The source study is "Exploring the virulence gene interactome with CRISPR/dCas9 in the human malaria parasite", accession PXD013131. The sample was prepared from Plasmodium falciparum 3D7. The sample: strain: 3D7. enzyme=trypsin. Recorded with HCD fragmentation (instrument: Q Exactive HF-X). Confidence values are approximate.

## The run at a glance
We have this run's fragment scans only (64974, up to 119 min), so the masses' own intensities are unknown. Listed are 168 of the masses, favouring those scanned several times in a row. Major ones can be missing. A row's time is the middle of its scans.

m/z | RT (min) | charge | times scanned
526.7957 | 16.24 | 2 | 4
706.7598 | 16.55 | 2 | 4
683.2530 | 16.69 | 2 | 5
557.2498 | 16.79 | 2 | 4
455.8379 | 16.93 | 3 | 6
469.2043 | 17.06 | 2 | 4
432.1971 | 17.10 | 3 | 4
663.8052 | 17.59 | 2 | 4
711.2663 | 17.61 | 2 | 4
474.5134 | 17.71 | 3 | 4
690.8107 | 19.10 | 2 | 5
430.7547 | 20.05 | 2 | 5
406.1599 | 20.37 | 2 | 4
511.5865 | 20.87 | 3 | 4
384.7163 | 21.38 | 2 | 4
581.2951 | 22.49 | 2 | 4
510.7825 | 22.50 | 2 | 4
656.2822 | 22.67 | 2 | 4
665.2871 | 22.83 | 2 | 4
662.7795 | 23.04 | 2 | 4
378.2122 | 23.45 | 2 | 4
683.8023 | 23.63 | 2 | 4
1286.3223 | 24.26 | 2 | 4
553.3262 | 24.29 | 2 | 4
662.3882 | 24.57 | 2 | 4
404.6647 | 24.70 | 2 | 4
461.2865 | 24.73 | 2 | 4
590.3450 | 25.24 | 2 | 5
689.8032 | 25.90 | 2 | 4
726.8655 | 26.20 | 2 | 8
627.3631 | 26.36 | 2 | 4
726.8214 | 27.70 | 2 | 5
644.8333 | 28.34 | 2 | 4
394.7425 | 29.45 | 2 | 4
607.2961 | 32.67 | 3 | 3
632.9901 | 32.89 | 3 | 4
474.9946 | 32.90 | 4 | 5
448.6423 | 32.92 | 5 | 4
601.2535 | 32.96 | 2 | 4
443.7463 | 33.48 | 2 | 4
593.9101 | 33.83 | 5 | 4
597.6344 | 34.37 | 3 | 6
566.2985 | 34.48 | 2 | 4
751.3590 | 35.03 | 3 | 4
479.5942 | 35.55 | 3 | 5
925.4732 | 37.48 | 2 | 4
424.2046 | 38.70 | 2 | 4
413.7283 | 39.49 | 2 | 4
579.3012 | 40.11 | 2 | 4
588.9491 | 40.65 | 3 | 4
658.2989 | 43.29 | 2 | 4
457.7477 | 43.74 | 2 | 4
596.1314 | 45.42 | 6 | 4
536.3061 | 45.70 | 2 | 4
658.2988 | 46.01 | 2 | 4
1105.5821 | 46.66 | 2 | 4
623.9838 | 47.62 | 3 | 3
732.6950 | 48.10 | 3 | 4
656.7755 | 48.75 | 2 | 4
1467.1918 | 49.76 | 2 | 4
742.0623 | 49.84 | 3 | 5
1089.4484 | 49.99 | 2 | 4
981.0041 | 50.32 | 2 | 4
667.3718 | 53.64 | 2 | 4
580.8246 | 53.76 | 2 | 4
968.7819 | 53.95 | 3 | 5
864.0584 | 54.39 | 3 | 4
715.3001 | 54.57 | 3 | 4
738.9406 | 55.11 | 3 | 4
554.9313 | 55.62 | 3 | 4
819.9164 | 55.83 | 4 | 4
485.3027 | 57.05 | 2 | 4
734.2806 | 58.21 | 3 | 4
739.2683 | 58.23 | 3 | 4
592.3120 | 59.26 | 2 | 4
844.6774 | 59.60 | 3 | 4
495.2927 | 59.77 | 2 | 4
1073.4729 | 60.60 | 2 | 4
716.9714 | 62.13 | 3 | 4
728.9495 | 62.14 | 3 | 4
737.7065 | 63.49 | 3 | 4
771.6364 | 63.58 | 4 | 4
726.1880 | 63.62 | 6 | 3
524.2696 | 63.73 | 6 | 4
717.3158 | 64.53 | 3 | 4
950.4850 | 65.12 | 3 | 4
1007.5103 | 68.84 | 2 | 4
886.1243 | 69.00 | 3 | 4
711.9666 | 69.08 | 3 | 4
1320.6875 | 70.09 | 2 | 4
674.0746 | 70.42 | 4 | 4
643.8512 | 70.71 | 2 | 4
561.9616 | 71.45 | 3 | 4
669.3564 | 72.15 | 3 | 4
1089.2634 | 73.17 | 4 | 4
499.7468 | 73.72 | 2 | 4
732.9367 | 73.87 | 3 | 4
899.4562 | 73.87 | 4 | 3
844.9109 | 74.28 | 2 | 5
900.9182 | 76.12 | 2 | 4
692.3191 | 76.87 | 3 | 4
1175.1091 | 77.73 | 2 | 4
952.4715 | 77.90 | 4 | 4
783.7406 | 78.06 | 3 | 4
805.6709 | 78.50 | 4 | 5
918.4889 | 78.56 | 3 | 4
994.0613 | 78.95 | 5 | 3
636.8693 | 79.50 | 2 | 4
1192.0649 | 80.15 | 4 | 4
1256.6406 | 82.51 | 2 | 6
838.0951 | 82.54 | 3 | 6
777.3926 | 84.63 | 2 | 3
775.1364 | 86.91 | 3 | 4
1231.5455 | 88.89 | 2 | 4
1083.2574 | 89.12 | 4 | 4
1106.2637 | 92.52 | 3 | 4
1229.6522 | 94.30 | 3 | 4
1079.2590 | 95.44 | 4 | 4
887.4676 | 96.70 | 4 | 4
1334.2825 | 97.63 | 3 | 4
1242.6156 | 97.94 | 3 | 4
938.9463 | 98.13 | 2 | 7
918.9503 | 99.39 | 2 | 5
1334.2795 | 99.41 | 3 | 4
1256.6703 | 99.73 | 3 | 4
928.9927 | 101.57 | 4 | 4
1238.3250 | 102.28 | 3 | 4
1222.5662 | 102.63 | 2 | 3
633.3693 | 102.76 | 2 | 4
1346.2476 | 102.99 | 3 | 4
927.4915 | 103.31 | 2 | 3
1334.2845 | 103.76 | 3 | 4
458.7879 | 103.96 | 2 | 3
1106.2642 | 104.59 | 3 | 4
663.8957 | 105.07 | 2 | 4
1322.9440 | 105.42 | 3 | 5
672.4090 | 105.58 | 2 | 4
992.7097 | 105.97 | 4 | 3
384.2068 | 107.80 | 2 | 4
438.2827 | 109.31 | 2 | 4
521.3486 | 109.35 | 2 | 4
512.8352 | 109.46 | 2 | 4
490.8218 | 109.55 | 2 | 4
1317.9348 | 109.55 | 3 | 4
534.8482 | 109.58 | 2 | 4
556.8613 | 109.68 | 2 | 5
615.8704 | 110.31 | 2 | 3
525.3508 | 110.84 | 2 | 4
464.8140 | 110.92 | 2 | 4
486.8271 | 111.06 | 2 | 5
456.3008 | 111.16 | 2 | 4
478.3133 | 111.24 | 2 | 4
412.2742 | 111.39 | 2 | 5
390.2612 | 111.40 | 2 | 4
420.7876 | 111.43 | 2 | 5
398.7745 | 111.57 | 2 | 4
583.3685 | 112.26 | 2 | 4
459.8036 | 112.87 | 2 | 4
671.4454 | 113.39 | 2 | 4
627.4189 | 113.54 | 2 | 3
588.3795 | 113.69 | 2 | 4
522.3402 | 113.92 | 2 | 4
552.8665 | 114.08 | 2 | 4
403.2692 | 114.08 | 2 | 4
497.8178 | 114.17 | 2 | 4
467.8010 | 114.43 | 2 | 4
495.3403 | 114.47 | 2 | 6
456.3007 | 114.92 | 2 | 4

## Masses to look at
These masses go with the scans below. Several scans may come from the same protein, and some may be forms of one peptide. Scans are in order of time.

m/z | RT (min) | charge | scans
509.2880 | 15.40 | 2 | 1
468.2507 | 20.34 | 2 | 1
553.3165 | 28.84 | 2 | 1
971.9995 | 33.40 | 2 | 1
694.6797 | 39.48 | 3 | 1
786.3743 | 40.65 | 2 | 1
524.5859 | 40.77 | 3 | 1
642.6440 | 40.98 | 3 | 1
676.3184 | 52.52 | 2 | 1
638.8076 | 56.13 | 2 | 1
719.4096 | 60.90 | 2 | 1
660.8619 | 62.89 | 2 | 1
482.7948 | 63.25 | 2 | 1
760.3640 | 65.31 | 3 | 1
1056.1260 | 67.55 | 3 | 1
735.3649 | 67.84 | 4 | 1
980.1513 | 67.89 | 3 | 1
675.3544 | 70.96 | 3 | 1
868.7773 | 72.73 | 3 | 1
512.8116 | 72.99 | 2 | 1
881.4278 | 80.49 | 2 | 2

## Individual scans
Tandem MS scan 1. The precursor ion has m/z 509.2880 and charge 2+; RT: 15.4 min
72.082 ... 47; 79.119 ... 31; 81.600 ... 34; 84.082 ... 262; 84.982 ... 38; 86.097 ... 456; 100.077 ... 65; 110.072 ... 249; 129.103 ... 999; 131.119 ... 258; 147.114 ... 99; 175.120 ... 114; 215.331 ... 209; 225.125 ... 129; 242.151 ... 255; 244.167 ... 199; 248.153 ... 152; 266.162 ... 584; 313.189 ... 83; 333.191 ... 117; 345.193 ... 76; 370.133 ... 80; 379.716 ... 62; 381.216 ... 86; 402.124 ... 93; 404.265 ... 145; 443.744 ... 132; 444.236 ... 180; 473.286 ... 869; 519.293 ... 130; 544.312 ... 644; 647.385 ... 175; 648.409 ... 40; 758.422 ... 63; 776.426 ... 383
Top candidate: LQEKDKTR - confident
Protein: RNA helicase (PF3D7_0209800, Q9TY94)
Fragment ions: imm. K-NH3 at 84.082, imm. L/I at 86.097, y1 at 175.120, b2-NH3 at 225.125, b2 at 242.151, y6-H2O²⁺ at 379.716, y3 at 404.265, y7-H2O²⁺ at 443.744, y7-NH3²⁺ at 444.236, y4 at 519.293, y5 at 647.385, y6-H2O at 758.422, y6 at 776.426

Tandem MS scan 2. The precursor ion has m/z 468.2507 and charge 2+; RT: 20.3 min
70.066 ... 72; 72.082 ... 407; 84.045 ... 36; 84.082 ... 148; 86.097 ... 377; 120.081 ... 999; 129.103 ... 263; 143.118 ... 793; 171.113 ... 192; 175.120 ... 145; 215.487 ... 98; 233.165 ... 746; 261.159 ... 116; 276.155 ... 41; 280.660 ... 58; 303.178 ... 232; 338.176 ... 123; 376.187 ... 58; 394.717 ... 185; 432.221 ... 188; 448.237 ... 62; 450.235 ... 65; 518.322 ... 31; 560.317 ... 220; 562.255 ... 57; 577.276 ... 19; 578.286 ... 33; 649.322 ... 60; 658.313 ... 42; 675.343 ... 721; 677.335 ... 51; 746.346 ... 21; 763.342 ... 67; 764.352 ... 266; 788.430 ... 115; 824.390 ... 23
Top candidate: FLDKEQR - confident
Protein: High molecular weight rhoptry protein 3 (RhopH3, Q8I395)
Fragment ions: imm. E-H2O at 84.045, imm. K-NH3 at 84.082, imm. L/I at 86.097, imm. F at 120.081, y1 at 175.120, a2 at 233.165, b2 at 261.159, y4²⁺ at 280.660, y2 at 303.178, y5²⁺ at 338.176, b3 at 376.187, y6²⁺ at 394.717, y3 at 432.221, y4 at 560.317, y5-NH3 at 658.313, y5 at 675.343, y6 at 788.430

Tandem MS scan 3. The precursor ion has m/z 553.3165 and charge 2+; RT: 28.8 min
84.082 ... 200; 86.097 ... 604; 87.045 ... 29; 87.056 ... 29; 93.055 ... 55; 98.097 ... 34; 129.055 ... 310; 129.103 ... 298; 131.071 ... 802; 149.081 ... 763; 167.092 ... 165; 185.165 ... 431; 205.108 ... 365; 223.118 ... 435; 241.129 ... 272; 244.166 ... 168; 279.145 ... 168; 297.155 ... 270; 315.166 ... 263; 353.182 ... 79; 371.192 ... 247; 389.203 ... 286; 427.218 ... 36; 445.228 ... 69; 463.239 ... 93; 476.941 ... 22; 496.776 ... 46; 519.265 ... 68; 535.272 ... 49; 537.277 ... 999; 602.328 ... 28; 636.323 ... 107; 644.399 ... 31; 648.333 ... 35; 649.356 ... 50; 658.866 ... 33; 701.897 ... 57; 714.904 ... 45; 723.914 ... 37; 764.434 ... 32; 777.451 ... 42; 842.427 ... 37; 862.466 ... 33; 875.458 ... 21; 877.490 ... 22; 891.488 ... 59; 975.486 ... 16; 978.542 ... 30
Top candidate: LTNKYELPK - fairly confident
Protein: eIF3h C-terminal domain-containing protein (PF3D7_1419700, Q8ILQ3)
Fragment ions: imm. K-NH3 at 84.082, imm. L/I at 86.097, imm. N at 87.056, y1-H2O at 129.103, y2 at 244.166, y8²⁺ at 496.776, b5-H2O at 602.328, y5 at 649.356, y6 at 777.451, b7 at 862.466, y7 at 891.488

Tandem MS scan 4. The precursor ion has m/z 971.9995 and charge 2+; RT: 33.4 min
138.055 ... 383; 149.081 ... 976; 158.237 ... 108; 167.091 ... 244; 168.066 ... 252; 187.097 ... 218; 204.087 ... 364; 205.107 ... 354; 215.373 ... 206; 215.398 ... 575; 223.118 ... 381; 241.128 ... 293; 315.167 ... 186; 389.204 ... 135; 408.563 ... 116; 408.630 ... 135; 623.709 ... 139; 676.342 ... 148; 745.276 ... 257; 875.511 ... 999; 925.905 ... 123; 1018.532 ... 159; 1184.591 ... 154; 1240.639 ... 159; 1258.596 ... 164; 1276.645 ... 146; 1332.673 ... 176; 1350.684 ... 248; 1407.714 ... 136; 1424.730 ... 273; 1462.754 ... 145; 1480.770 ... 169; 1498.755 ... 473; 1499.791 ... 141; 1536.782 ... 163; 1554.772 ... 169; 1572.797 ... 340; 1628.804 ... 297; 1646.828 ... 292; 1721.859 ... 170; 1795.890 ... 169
Top candidate: no confident match

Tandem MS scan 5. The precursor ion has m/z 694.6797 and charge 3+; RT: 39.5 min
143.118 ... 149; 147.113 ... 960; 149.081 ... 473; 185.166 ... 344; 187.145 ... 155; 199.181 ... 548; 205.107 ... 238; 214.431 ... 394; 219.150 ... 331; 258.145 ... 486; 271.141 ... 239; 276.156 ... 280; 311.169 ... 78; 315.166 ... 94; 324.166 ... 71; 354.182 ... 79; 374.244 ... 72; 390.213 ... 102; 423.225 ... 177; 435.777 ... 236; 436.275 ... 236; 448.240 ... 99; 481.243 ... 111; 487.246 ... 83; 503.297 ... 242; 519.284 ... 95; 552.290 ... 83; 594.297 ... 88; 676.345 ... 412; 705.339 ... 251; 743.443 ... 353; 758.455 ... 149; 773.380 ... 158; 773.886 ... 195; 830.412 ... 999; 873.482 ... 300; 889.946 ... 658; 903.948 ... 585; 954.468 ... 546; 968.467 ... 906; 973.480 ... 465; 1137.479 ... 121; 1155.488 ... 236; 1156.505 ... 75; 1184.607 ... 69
Top candidate: LIFVREDREENSGNFEK - fairly confident
Protein: Single-strand telomeric DNA-binding protein GBP2, putative (PF3D7_1006800, Q8IJX3)
Fragment ions: y1 at 147.113, a2 at 199.181, y2-H2O at 258.145, y2 at 276.156, b3 at 374.244, y3 at 423.225, y5 at 594.297, b6 at 758.455, b13²⁺ at 773.380, b13²⁺ iso1 at 773.886, b14²⁺ at 830.412, b7 at 873.482, b15²⁺ at 903.948, b16²⁺ at 968.467

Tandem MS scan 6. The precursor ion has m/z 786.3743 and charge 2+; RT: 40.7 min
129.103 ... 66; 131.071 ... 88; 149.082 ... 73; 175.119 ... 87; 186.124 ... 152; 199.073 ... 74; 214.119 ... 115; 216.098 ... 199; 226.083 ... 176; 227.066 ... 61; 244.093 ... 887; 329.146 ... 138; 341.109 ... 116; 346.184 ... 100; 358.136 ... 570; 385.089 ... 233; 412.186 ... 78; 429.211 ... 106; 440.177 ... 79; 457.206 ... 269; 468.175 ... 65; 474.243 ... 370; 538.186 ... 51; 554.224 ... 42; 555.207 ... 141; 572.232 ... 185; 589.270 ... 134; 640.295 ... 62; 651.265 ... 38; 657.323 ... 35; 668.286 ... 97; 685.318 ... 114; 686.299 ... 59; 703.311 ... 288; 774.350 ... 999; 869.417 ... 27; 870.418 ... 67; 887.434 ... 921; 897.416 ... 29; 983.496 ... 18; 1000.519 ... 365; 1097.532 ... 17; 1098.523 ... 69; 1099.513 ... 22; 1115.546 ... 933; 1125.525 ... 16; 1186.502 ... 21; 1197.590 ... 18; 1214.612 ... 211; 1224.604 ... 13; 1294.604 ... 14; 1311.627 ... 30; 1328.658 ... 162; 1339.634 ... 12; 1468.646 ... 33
Top candidate: NENVDIIANDQGNR - confident
Protein: Heat shock 70 kDa protein (P11144)
Fragment ions: y1 at 175.119, internal NV-CO at 186.124, internal NV at 214.119, a2 at 216.098, b2-H2O at 226.083, b2-NH3 at 227.066, b2 at 244.093, internal NVD at 329.146, b3-NH3 at 341.109, y3 at 346.184, b3 at 358.136, a4 at 429.211, b4-NH3 at 440.177, b4 at 457.206, y4 at 474.243, b5-H2O at 554.224, b5-NH3 at 555.207, b5 at 572.232, y5 at 589.270, a6 at 657.323, b6-NH3 at 668.286, b6 at 685.318, y6 at 703.311, y7 at 774.350, y8-H2O at 869.417, y8 at 887.434, y9 at 1000.519, y10-H2O at 1097.532, y10 at 1115.546, y11-NH3 at 1197.590, y11 at 1214.612, y12-NH3 at 1311.627, y12 at 1328.658

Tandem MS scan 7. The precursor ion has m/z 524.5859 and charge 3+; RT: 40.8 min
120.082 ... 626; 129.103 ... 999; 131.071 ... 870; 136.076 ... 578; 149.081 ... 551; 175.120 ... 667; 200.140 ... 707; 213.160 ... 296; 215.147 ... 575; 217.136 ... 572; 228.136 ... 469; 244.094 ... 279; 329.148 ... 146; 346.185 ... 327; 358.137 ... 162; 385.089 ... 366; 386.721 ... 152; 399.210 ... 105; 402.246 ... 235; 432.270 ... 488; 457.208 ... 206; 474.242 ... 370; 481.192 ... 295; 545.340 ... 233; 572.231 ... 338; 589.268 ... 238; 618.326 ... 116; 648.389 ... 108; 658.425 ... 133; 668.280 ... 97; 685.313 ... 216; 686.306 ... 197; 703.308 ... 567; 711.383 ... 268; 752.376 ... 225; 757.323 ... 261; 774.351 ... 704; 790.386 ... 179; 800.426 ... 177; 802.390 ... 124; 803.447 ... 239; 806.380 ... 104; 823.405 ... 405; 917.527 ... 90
Same neutral mass as scan 6, at another charge and at about the same time. The peaks in common include that scan's b5, b6, y1, y3, y4, y5, y6 and y7.
Top candidate: NENVDIIANDQGNR - confident
Protein: Heat shock 70 kDa protein (P11144)
Fragment ions: y1 at 175.120, b2 at 244.094, internal NVD at 329.148, y3 at 346.185, b3 at 358.137, b4 at 457.208, y4 at 474.242, b5 at 572.231, y5 at 589.268, b6-NH3 at 668.280, b6 at 685.313, y6 at 703.308, y7-NH3 at 757.323, y7 at 774.351

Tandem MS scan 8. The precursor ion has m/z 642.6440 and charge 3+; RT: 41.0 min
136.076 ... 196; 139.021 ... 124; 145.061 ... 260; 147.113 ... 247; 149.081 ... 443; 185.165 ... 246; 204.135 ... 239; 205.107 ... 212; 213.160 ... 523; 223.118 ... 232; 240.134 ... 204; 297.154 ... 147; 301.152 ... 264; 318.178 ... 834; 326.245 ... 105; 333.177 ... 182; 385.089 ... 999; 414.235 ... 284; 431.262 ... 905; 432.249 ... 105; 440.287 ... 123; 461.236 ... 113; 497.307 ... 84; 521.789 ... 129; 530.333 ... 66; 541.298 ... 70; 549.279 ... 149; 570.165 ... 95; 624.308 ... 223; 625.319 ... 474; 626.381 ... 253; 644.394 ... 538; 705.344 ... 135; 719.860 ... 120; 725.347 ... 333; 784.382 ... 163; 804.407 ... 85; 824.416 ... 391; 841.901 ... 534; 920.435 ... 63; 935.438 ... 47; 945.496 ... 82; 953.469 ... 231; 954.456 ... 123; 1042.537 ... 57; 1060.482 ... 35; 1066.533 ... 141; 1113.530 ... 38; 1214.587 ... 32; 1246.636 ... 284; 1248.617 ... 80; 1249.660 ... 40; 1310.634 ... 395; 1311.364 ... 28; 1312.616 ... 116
Top candidate: SGVDEKPM(+15.99)IEVTYQGEK - confident
Protein: Heat shock 70 kDa protein (P11144)
Fragment ions: imm. Y at 136.076, b2 at 145.061, y1 at 147.113, y3 at 333.177, y4 at 461.236, y12²⁺ at 719.860, y6 at 725.347, y13²⁺ at 784.382, y7 at 824.416, y14²⁺ at 841.901, y9 at 1066.533, y11-CH4SO at 1246.636, y11 at 1310.634

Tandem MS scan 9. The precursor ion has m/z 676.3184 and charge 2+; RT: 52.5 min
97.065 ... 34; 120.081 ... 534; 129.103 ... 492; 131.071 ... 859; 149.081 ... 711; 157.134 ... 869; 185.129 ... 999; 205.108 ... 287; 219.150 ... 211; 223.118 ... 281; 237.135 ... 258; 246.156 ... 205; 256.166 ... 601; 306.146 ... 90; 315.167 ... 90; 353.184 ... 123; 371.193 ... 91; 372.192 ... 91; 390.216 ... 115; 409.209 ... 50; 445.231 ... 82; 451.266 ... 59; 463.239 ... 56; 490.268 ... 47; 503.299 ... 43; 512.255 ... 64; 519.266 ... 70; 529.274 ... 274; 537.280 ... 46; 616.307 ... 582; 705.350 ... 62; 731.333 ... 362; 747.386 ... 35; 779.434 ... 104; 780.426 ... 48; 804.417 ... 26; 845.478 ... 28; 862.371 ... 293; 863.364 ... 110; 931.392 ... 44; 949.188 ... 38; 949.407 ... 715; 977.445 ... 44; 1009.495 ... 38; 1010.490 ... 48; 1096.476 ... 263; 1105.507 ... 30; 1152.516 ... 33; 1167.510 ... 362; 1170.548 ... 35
Top candidate: AIAFSMDSPGEAR - confident
Protein: Inner membrane complex sub-compartment protein 3 (PF3D7_1460600, Q8IKM6)
Fragment ions: imm. F at 120.081, a2 at 157.134, b2 at 185.129, y2 at 246.156, b3 at 256.166, internal AFS at 306.146, b5 at 490.268, y5 at 529.274, y6 at 616.307, y7 at 731.333, y8 at 862.371, y9-H2O at 931.392, y9 at 949.407, b10 at 977.445, y10 at 1096.476, y11 at 1167.510

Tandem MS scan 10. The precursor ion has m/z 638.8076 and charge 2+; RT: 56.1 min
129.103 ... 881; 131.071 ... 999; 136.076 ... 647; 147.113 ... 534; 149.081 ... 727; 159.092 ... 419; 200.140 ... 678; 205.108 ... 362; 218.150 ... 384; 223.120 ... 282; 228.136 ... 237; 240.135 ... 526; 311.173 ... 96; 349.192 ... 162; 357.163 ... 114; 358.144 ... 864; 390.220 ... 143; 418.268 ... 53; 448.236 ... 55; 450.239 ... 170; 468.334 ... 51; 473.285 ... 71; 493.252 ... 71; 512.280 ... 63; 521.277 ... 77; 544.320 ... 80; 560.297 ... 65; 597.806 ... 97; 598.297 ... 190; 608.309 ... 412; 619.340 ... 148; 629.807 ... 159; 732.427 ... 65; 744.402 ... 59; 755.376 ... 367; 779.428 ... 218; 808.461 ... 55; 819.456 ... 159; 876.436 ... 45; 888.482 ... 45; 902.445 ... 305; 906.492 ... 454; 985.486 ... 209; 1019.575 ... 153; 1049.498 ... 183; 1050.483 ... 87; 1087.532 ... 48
Top candidate: QVM(+15.99)FFSATMAK - confident
Protein: RNA helicase (PF3D7_0209800, Q9TY94)
Fragment ions: y1-H2O at 129.103, y1 at 147.113, a2 at 200.140, y2 at 218.150, b2 at 228.136, b3-CH4SO at 311.173, y3 at 349.192, b3-H2O at 357.163, b3-NH3 at 358.144, y4 at 450.239, y5 at 521.277, y6 at 608.309, p-H2O²⁺ at 629.807, y7 at 755.376, y8 at 902.445, y9-CH4SO at 985.486

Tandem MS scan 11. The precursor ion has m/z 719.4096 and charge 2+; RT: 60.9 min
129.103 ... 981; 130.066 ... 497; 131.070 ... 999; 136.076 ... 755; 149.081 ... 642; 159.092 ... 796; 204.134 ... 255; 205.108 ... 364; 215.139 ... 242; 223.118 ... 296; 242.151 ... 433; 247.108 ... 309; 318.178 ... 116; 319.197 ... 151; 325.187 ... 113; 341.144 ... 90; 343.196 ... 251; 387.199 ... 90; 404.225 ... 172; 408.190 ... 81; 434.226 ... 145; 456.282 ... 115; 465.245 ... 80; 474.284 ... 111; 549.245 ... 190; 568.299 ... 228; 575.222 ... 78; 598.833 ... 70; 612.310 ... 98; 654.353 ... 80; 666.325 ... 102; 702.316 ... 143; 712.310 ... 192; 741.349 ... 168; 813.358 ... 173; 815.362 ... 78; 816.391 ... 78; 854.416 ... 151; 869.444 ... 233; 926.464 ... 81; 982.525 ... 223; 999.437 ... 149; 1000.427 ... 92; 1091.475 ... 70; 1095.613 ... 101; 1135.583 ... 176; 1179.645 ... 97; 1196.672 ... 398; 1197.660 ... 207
Top candidate: IQTLIKEFFNGK - confident
Protein: Heat shock 70 kDa protein (P11144)
Fragment ions: y1-H2O at 129.103, y2 at 204.134, b2 at 242.151, y3 at 318.178, b3-H2O at 325.187, b3 at 343.196, b4 at 456.282, y4 at 465.245, y10²⁺ at 598.833, y5 at 612.310, y11-NH3²⁺ at 654.353, y6 at 741.349, y7 at 869.444, y8 at 982.525, y9 at 1095.613, y10-NH3 at 1179.645, y10 at 1196.672

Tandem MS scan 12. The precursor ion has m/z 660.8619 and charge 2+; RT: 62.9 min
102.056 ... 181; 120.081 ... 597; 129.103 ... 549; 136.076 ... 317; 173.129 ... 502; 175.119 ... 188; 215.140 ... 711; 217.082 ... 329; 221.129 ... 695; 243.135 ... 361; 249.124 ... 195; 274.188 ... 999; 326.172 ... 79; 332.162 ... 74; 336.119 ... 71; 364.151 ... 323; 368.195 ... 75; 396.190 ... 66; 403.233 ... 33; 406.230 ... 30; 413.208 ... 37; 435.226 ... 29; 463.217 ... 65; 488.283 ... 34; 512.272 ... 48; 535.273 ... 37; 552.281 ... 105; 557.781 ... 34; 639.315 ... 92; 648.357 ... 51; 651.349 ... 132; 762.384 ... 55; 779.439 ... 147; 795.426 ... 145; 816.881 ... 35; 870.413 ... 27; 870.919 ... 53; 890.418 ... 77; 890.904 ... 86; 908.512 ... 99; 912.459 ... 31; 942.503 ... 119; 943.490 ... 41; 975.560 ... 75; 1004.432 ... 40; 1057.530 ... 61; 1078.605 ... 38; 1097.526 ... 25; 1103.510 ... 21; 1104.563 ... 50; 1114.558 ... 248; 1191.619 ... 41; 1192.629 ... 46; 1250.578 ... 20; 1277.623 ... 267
Top candidate: QNGLIFLETSAK - fairly confident
Protein: Ras-related protein Rab-2 (PF3D7_1231100, Q8I5A9)
Fragment ions: imm. E at 102.056, imm. F at 120.081, y1-H2O at 129.103, b4-NH3 at 396.190, y4 at 406.230, y5 at 535.273, y6 at 648.357, y7 at 795.426, y8 at 908.512

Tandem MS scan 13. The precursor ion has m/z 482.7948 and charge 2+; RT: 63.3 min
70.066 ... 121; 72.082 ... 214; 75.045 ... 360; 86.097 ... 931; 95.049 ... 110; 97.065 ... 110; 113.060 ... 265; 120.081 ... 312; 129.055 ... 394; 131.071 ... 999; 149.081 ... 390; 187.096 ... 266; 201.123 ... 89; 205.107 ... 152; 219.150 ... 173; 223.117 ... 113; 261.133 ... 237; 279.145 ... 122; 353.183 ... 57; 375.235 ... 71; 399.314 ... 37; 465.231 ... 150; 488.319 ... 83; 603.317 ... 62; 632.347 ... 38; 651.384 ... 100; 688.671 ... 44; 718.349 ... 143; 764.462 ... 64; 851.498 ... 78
Top candidate: ISLYLISR - confident
Protein: Phosphoinositide phosphatase SAC1 (PF3D7_1354200, Q8IDF9)
Fragment ions: imm. L/I at 86.097, b2 at 201.123, y3 at 375.235, y4 at 488.319, y5 at 651.384, y6 at 764.462, y7 at 851.498

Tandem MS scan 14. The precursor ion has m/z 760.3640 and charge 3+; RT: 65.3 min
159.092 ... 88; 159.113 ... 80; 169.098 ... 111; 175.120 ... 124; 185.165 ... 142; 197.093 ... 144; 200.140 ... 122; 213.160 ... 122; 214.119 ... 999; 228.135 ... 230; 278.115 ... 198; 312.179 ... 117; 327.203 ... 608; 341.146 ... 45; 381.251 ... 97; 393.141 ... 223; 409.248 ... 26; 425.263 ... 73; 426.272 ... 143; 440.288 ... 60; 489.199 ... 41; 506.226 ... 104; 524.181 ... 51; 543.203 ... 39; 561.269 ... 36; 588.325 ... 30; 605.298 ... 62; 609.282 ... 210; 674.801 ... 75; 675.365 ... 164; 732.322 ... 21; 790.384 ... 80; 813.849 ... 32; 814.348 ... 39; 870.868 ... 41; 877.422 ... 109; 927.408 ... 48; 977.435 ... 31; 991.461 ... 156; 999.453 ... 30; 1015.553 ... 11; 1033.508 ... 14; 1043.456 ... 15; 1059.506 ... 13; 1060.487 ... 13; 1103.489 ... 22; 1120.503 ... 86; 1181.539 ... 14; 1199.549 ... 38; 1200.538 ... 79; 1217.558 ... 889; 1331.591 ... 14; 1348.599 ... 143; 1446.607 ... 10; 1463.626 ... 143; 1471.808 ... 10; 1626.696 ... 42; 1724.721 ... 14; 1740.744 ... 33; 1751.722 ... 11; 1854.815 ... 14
Top candidate: VNIVINYDMPENSDSYLHR - confident
Protein: RNA helicase (PF3D7_0209800, Q9TY94)
Fragment ions: y1 at 175.120, internal IV-CO at 185.165, b2-NH3 at 197.093, internal NI-CO at 200.140, internal IV at 213.160, b2 at 214.119, internal NI at 228.135, internal NY at 278.115, y2 at 312.179, b3 at 327.203, internal PEN at 341.146, internal NYD at 393.141, b4-NH3 at 409.248, y3 at 425.263, b4 at 426.272, internal NIVI at 440.288, internal INYD at 506.226, internal NYDM at 524.181, internal PENSD at 543.203, y4 at 588.325, y10²⁺ at 609.282, y11²⁺ at 674.801, y5 at 675.365, y12²⁺ at 732.322, y6 at 790.384, y13²⁺ at 813.849, y13²⁺ iso1 at 814.348, y14²⁺ at 870.868, y7 at 877.422, y15²⁺ at 927.408, y8 at 991.461, y9-NH3 at 1103.489, y9 at 1120.503, y10-H2O at 1199.549, y10-NH3 at 1200.538, y10 at 1217.558, y11 at 1348.599, y12-NH3 at 1446.607, y12 at 1463.626, y13 at 1626.696, y14 at 1740.744, b16 at 1854.815

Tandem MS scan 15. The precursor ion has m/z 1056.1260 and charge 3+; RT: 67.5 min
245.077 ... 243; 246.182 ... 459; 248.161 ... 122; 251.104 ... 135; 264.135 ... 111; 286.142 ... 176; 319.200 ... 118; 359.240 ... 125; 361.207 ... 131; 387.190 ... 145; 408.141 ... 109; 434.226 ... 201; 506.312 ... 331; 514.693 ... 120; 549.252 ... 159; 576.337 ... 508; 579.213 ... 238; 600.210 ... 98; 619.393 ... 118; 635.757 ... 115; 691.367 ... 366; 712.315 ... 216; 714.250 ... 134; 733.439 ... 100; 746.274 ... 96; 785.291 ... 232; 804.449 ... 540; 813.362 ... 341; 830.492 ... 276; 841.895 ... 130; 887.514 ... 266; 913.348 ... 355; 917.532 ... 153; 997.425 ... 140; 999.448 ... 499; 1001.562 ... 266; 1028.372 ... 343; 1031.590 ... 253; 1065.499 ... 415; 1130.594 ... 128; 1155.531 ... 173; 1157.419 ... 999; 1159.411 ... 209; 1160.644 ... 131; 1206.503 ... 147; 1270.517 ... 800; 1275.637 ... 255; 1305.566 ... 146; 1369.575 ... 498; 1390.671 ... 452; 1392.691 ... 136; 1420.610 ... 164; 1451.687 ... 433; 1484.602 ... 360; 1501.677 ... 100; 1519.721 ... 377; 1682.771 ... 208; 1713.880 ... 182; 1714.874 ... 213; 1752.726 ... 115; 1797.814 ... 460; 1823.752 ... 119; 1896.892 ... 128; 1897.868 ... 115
Top candidate: (+42.01)-ASM(+15.99)DHNAQDELVDYEDDENILDSKDVK - confident
Protein: RNA helicase (PF3D7_0209800, Q9TY94)
Fragment ions: internal DE at 245.077, y2 at 246.182, y3 at 361.207, internal DYE at 408.141, b9²⁺ at 514.693, y5 at 576.337, b10²⁺ at 579.213, b5 at 600.210, b11²⁺ at 635.757, y6 at 691.367, b6 at 714.250, b7 at 785.291, y7 at 804.449, y14²⁺ at 841.895, b8 at 913.348, y8 at 917.532, b9 at 1028.372, y9 at 1031.590, b10 at 1157.419, b11-CH4SO at 1206.503, b11 at 1270.517, y11 at 1275.637, b12 at 1369.575, y12 at 1390.671, b13-CH4SO at 1420.610, b13 at 1484.602, y13 at 1519.721, y14 at 1682.771, y15 at 1797.814, y16 at 1896.892

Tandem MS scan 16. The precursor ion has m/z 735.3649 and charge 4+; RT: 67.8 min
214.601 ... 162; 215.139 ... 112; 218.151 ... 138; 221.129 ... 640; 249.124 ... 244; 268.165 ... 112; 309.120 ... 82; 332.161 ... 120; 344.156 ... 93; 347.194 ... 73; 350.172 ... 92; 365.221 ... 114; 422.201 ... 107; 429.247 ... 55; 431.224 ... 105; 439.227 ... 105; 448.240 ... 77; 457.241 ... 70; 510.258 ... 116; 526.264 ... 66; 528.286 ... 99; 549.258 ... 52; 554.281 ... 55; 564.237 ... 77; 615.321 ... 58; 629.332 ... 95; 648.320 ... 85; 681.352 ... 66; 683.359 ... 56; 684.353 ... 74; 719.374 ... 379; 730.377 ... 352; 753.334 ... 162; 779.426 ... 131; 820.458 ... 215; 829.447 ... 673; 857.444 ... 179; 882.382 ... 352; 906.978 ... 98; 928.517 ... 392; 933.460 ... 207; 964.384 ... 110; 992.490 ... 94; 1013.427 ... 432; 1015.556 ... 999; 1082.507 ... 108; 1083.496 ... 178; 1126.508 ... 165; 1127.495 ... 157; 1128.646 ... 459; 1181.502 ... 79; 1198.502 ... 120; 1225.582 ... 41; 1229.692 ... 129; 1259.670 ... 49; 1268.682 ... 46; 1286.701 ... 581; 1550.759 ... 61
Top candidate: ADLKNEDNSSKELIGVVIMENEYEAK - fairly confident
Protein: Single-strand telomeric DNA-binding protein GBP2, putative (PF3D7_1006800, Q8IJX3)
Fragment ions: y2 at 218.151, y3 at 347.194, y4 at 510.258, y6 at 753.334, b16²⁺ at 857.444, y7 at 882.382, b17²⁺ at 906.978, y8 at 1013.427, y9 at 1126.508, y10 at 1225.582

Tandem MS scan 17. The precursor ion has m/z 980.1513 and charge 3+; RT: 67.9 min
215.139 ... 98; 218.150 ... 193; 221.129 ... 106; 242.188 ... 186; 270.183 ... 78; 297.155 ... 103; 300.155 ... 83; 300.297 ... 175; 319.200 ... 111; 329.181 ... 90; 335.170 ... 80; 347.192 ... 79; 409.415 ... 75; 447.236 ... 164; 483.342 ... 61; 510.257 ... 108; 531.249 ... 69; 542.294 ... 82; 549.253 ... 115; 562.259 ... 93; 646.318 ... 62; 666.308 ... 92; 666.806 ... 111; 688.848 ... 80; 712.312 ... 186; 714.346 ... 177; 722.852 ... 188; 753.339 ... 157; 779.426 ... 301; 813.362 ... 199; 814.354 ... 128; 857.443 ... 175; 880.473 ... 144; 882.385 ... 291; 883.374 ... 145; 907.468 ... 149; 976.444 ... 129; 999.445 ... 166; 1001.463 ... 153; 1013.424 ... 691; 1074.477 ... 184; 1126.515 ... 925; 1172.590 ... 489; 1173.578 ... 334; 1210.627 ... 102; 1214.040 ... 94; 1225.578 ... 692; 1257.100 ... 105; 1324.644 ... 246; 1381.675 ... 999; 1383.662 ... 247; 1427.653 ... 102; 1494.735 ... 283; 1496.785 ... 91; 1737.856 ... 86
Same neutral mass as scan 16, in a different charge state and at about the same time. The peaks in common include that scan's y2, y3, y4, y6, y7, y8, y9 and y10.
Top candidate: ADLKNEDNSSKELIGVVIMENEYEAK - confident
Protein: Single-strand telomeric DNA-binding protein GBP2, putative (PF3D7_1006800, Q8IJX3)
Fragment ions: y2 at 218.150, internal LK at 242.188, internal IGV at 270.183, b3 at 300.155, y3-H2O at 329.181, y3 at 347.192, y4 at 510.257, b5 at 542.294, b12²⁺ at 666.308, b12²⁺ iso1 at 666.806, b13²⁺ at 722.852, y6 at 753.339, b16²⁺ at 857.443, y7 at 882.385, b8-NH3 at 883.374, y8 at 1013.424, b10 at 1074.477, y9 at 1126.515, y10 at 1225.578, y11 at 1324.644, y12 at 1381.675, b13-NH3 at 1427.653

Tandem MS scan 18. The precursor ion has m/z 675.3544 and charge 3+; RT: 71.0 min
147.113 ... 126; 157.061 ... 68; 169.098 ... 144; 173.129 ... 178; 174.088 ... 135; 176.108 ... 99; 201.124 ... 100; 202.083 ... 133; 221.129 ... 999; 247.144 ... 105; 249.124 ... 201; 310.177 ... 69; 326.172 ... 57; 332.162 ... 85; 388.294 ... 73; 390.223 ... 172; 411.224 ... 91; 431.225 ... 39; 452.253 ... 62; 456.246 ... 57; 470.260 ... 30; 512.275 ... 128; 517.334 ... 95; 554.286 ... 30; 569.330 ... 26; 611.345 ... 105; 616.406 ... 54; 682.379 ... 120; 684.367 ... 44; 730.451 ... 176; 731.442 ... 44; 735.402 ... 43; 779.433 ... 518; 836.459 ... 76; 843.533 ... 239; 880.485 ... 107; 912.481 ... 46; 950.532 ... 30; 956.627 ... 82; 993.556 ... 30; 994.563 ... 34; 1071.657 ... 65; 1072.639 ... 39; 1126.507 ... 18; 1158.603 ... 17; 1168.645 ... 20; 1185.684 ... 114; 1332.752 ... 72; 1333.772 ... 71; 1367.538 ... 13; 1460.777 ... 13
Top candidate: NSTFNQFNDILNVELKK - confident
Protein: eIF3h C-terminal domain-containing protein (PF3D7_1419700, Q8ILQ3)
Fragment ions: y1 at 147.113, a2 at 174.088, b2 at 202.083, y3 at 388.294, internal NDIL at 456.246, y4 at 517.334, y5 at 616.406, y6 at 730.451, y7 at 843.533, y8 at 956.627, y9 at 1071.657, y10-NH3 at 1168.645, y10 at 1185.684, y11 at 1332.752

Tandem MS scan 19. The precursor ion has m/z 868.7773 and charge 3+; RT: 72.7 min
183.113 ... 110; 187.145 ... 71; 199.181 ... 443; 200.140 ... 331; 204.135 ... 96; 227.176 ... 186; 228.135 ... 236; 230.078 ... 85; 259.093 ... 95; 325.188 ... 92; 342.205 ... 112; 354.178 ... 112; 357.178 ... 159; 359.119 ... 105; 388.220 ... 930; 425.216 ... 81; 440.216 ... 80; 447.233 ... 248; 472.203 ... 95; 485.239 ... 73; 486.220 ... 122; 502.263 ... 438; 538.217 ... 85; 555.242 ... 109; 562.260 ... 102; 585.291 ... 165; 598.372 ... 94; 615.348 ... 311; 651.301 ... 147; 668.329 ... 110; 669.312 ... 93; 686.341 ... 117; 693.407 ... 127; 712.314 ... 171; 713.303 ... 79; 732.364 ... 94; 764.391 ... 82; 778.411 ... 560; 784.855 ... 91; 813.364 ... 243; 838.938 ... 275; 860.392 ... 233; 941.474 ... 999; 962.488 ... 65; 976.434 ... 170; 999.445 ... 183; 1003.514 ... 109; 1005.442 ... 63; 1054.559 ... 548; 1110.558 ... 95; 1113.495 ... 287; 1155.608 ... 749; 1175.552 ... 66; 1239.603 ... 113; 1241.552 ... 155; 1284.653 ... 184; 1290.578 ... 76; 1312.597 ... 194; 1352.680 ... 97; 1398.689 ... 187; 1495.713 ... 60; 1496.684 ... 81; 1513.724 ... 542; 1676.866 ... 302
Top candidate: NLEEISEIPVQLETSNDGIGYRK - fairly confident
Protein: High molecular weight rhoptry protein 3 (RhopH3, Q8I395)
Fragment ions: a2 at 200.140, b2 at 228.135, b3 at 357.178, b4 at 486.220, b6-H2O at 668.329, b6-NH3 at 669.312, b6 at 686.341, y6 at 693.407, y13-NH3²⁺ at 732.364, y15²⁺ at 838.938, y18²⁺ at 1003.514, y10 at 1110.558, y11 at 1239.603, y12 at 1352.680, y15 at 1676.866

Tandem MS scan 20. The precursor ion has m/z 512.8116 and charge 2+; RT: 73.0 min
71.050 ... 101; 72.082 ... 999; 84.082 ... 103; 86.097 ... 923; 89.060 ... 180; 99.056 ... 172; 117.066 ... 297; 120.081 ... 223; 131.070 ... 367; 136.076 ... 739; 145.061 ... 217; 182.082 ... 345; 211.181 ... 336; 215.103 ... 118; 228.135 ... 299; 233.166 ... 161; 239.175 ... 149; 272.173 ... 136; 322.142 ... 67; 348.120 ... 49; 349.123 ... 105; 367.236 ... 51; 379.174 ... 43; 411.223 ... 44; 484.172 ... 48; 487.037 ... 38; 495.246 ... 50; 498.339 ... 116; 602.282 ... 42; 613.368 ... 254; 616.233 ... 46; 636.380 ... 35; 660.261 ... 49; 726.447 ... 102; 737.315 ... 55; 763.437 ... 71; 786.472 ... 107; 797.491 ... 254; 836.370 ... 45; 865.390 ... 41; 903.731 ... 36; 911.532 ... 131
Top candidate: INALDLIPR - confident
Protein: Aconitate hydratase (PF3D7_1342100, Q8IDR8)
Fragment ions: imm. L/I at 86.097, b2 at 228.135, y2 at 272.173, y4 at 498.339, y5 at 613.368, y6 at 726.447, y7 at 797.491, y8 at 911.532

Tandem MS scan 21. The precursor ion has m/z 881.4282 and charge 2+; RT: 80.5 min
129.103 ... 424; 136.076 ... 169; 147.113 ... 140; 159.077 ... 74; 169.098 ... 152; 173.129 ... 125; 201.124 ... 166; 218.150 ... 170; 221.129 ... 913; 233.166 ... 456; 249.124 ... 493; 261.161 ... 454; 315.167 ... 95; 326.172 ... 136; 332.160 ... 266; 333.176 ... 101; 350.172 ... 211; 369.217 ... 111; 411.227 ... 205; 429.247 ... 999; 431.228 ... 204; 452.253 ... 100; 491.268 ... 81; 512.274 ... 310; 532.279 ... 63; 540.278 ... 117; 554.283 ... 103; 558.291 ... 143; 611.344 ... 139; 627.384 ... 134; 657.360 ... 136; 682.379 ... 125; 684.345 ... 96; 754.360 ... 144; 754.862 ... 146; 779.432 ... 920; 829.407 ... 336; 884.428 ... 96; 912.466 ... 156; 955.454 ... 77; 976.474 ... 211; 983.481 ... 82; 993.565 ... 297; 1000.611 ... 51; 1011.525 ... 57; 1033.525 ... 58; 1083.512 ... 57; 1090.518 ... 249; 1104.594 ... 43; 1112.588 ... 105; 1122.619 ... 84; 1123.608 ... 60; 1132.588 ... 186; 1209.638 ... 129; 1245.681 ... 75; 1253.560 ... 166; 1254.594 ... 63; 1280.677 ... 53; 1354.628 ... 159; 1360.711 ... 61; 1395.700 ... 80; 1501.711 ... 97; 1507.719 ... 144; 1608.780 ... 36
Top candidate: LFFTYNFGDVEPQGK - confident
Protein: High molecular weight rhoptry protein 3 (RhopH3, Q8I395)
Fragment ions: y1-H2O at 129.103, imm. Y at 136.076, y1 at 147.113, a2 at 233.166, b2 at 261.161, y3-NH3 at 315.167, internal VEP at 326.172, y4 at 429.247, b4-H2O at 491.268, y5-H2O at 540.278, y5 at 558.291, y6 at 657.360, y8 at 829.407, y9 at 976.474, y10 at 1090.518, y12 at 1354.628, y13 at 1501.711

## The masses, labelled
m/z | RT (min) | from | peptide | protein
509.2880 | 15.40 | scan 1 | LQEKDKTR | RNA helicase (Q9TY94)
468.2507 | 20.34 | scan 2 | FLDKEQR | RhopH3
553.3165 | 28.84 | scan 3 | LTNKYELPK | eIF3h C-terminal domain-containing protein (Q8ILQ3)
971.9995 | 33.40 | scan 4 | not assigned | -
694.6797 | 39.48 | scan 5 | LIFVREDREENSGNFEK | Single-strand telomeric DNA-binding protein GBP2, putative (Q8IJX3)
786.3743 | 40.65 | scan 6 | NENVDIIANDQGNR | Heat shock 70 kDa protein (P11144)
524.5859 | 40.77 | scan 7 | NENVDIIANDQGNR | Heat shock 70 kDa protein (P11144)
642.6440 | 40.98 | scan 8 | SGVDEKPM(+15.99)IEVTYQGEK | Heat shock 70 kDa protein (P11144)
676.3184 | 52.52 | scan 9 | AIAFSMDSPGEAR | Inner membrane complex sub-compartment protein 3 (Q8IKM6)
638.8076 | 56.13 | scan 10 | QVM(+15.99)FFSATMAK | RNA helicase (Q9TY94)
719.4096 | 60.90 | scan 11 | IQTLIKEFFNGK | Heat shock 70 kDa protein (P11144)
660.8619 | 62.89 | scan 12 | QNGLIFLETSAK | Ras-related protein Rab-2 (Q8I5A9)
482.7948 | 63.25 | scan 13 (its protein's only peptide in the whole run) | ISLYLISR | Phosphoinositide phosphatase SAC1 (Q8IDF9) (rests on one peptide)
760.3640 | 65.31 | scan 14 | VNIVINYDMPENSDSYLHR | RNA helicase (Q9TY94)
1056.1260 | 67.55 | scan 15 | (+42.01)-ASM(+15.99)DHNAQDELVDYEDDENILDSKDVK | RNA helicase (Q9TY94)
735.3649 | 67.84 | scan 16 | ADLKNEDNSSKELIGVVIMENEYEAK | Single-strand telomeric DNA-binding protein GBP2, putative (Q8IJX3)
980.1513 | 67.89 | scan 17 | ADLKNEDNSSKELIGVVIMENEYEAK | Single-strand telomeric DNA-binding protein GBP2, putative (Q8IJX3)
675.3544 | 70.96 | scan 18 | NSTFNQFNDILNVELKK | eIF3h C-terminal domain-containing protein (Q8ILQ3)
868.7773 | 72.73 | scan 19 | NLEEISEIPVQLETSNDGIGYRK | RhopH3
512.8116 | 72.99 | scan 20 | INALDLIPR | Aconitate hydratase (Q8IDR8)
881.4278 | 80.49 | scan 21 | LFFTYNFGDVEPQGK | RhopH3

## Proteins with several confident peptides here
- Scans 1, 10, 14 and 15: 4 peptides of RNA helicase (PF3D7_0209800, Q9TY94). These scans cover residues 2-28, 254-264, 300-307 and 387-405 of its 457 residues.
- Scans 2, 19 and 21: 3 peptides of High molecular weight rhoptry protein 3 (RhopH3, Q8I395). These scans cover residues 123-144 and 697-719 of its 897 residues.
- Scans 3 and 18: 2 peptides of eIF3h C-terminal domain-containing protein (PF3D7_1419700, Q8ILQ3). These scans cover residues 208-216 and 328-344 of its 509 residues.
- Scans 5, 16 and 17: 2 peptides of Single-strand telomeric DNA-binding protein GBP2, putative (PF3D7_1006800, Q8IJX3). These scans cover residues 81-97 and 197-222 of its 246 residues.
- Scans 6, 7, 8 and 11: 3 peptides of Heat shock 70 kDa protein (P11144). These scans cover residues 34-47, 107-123 and 359-370 of its 681 residues.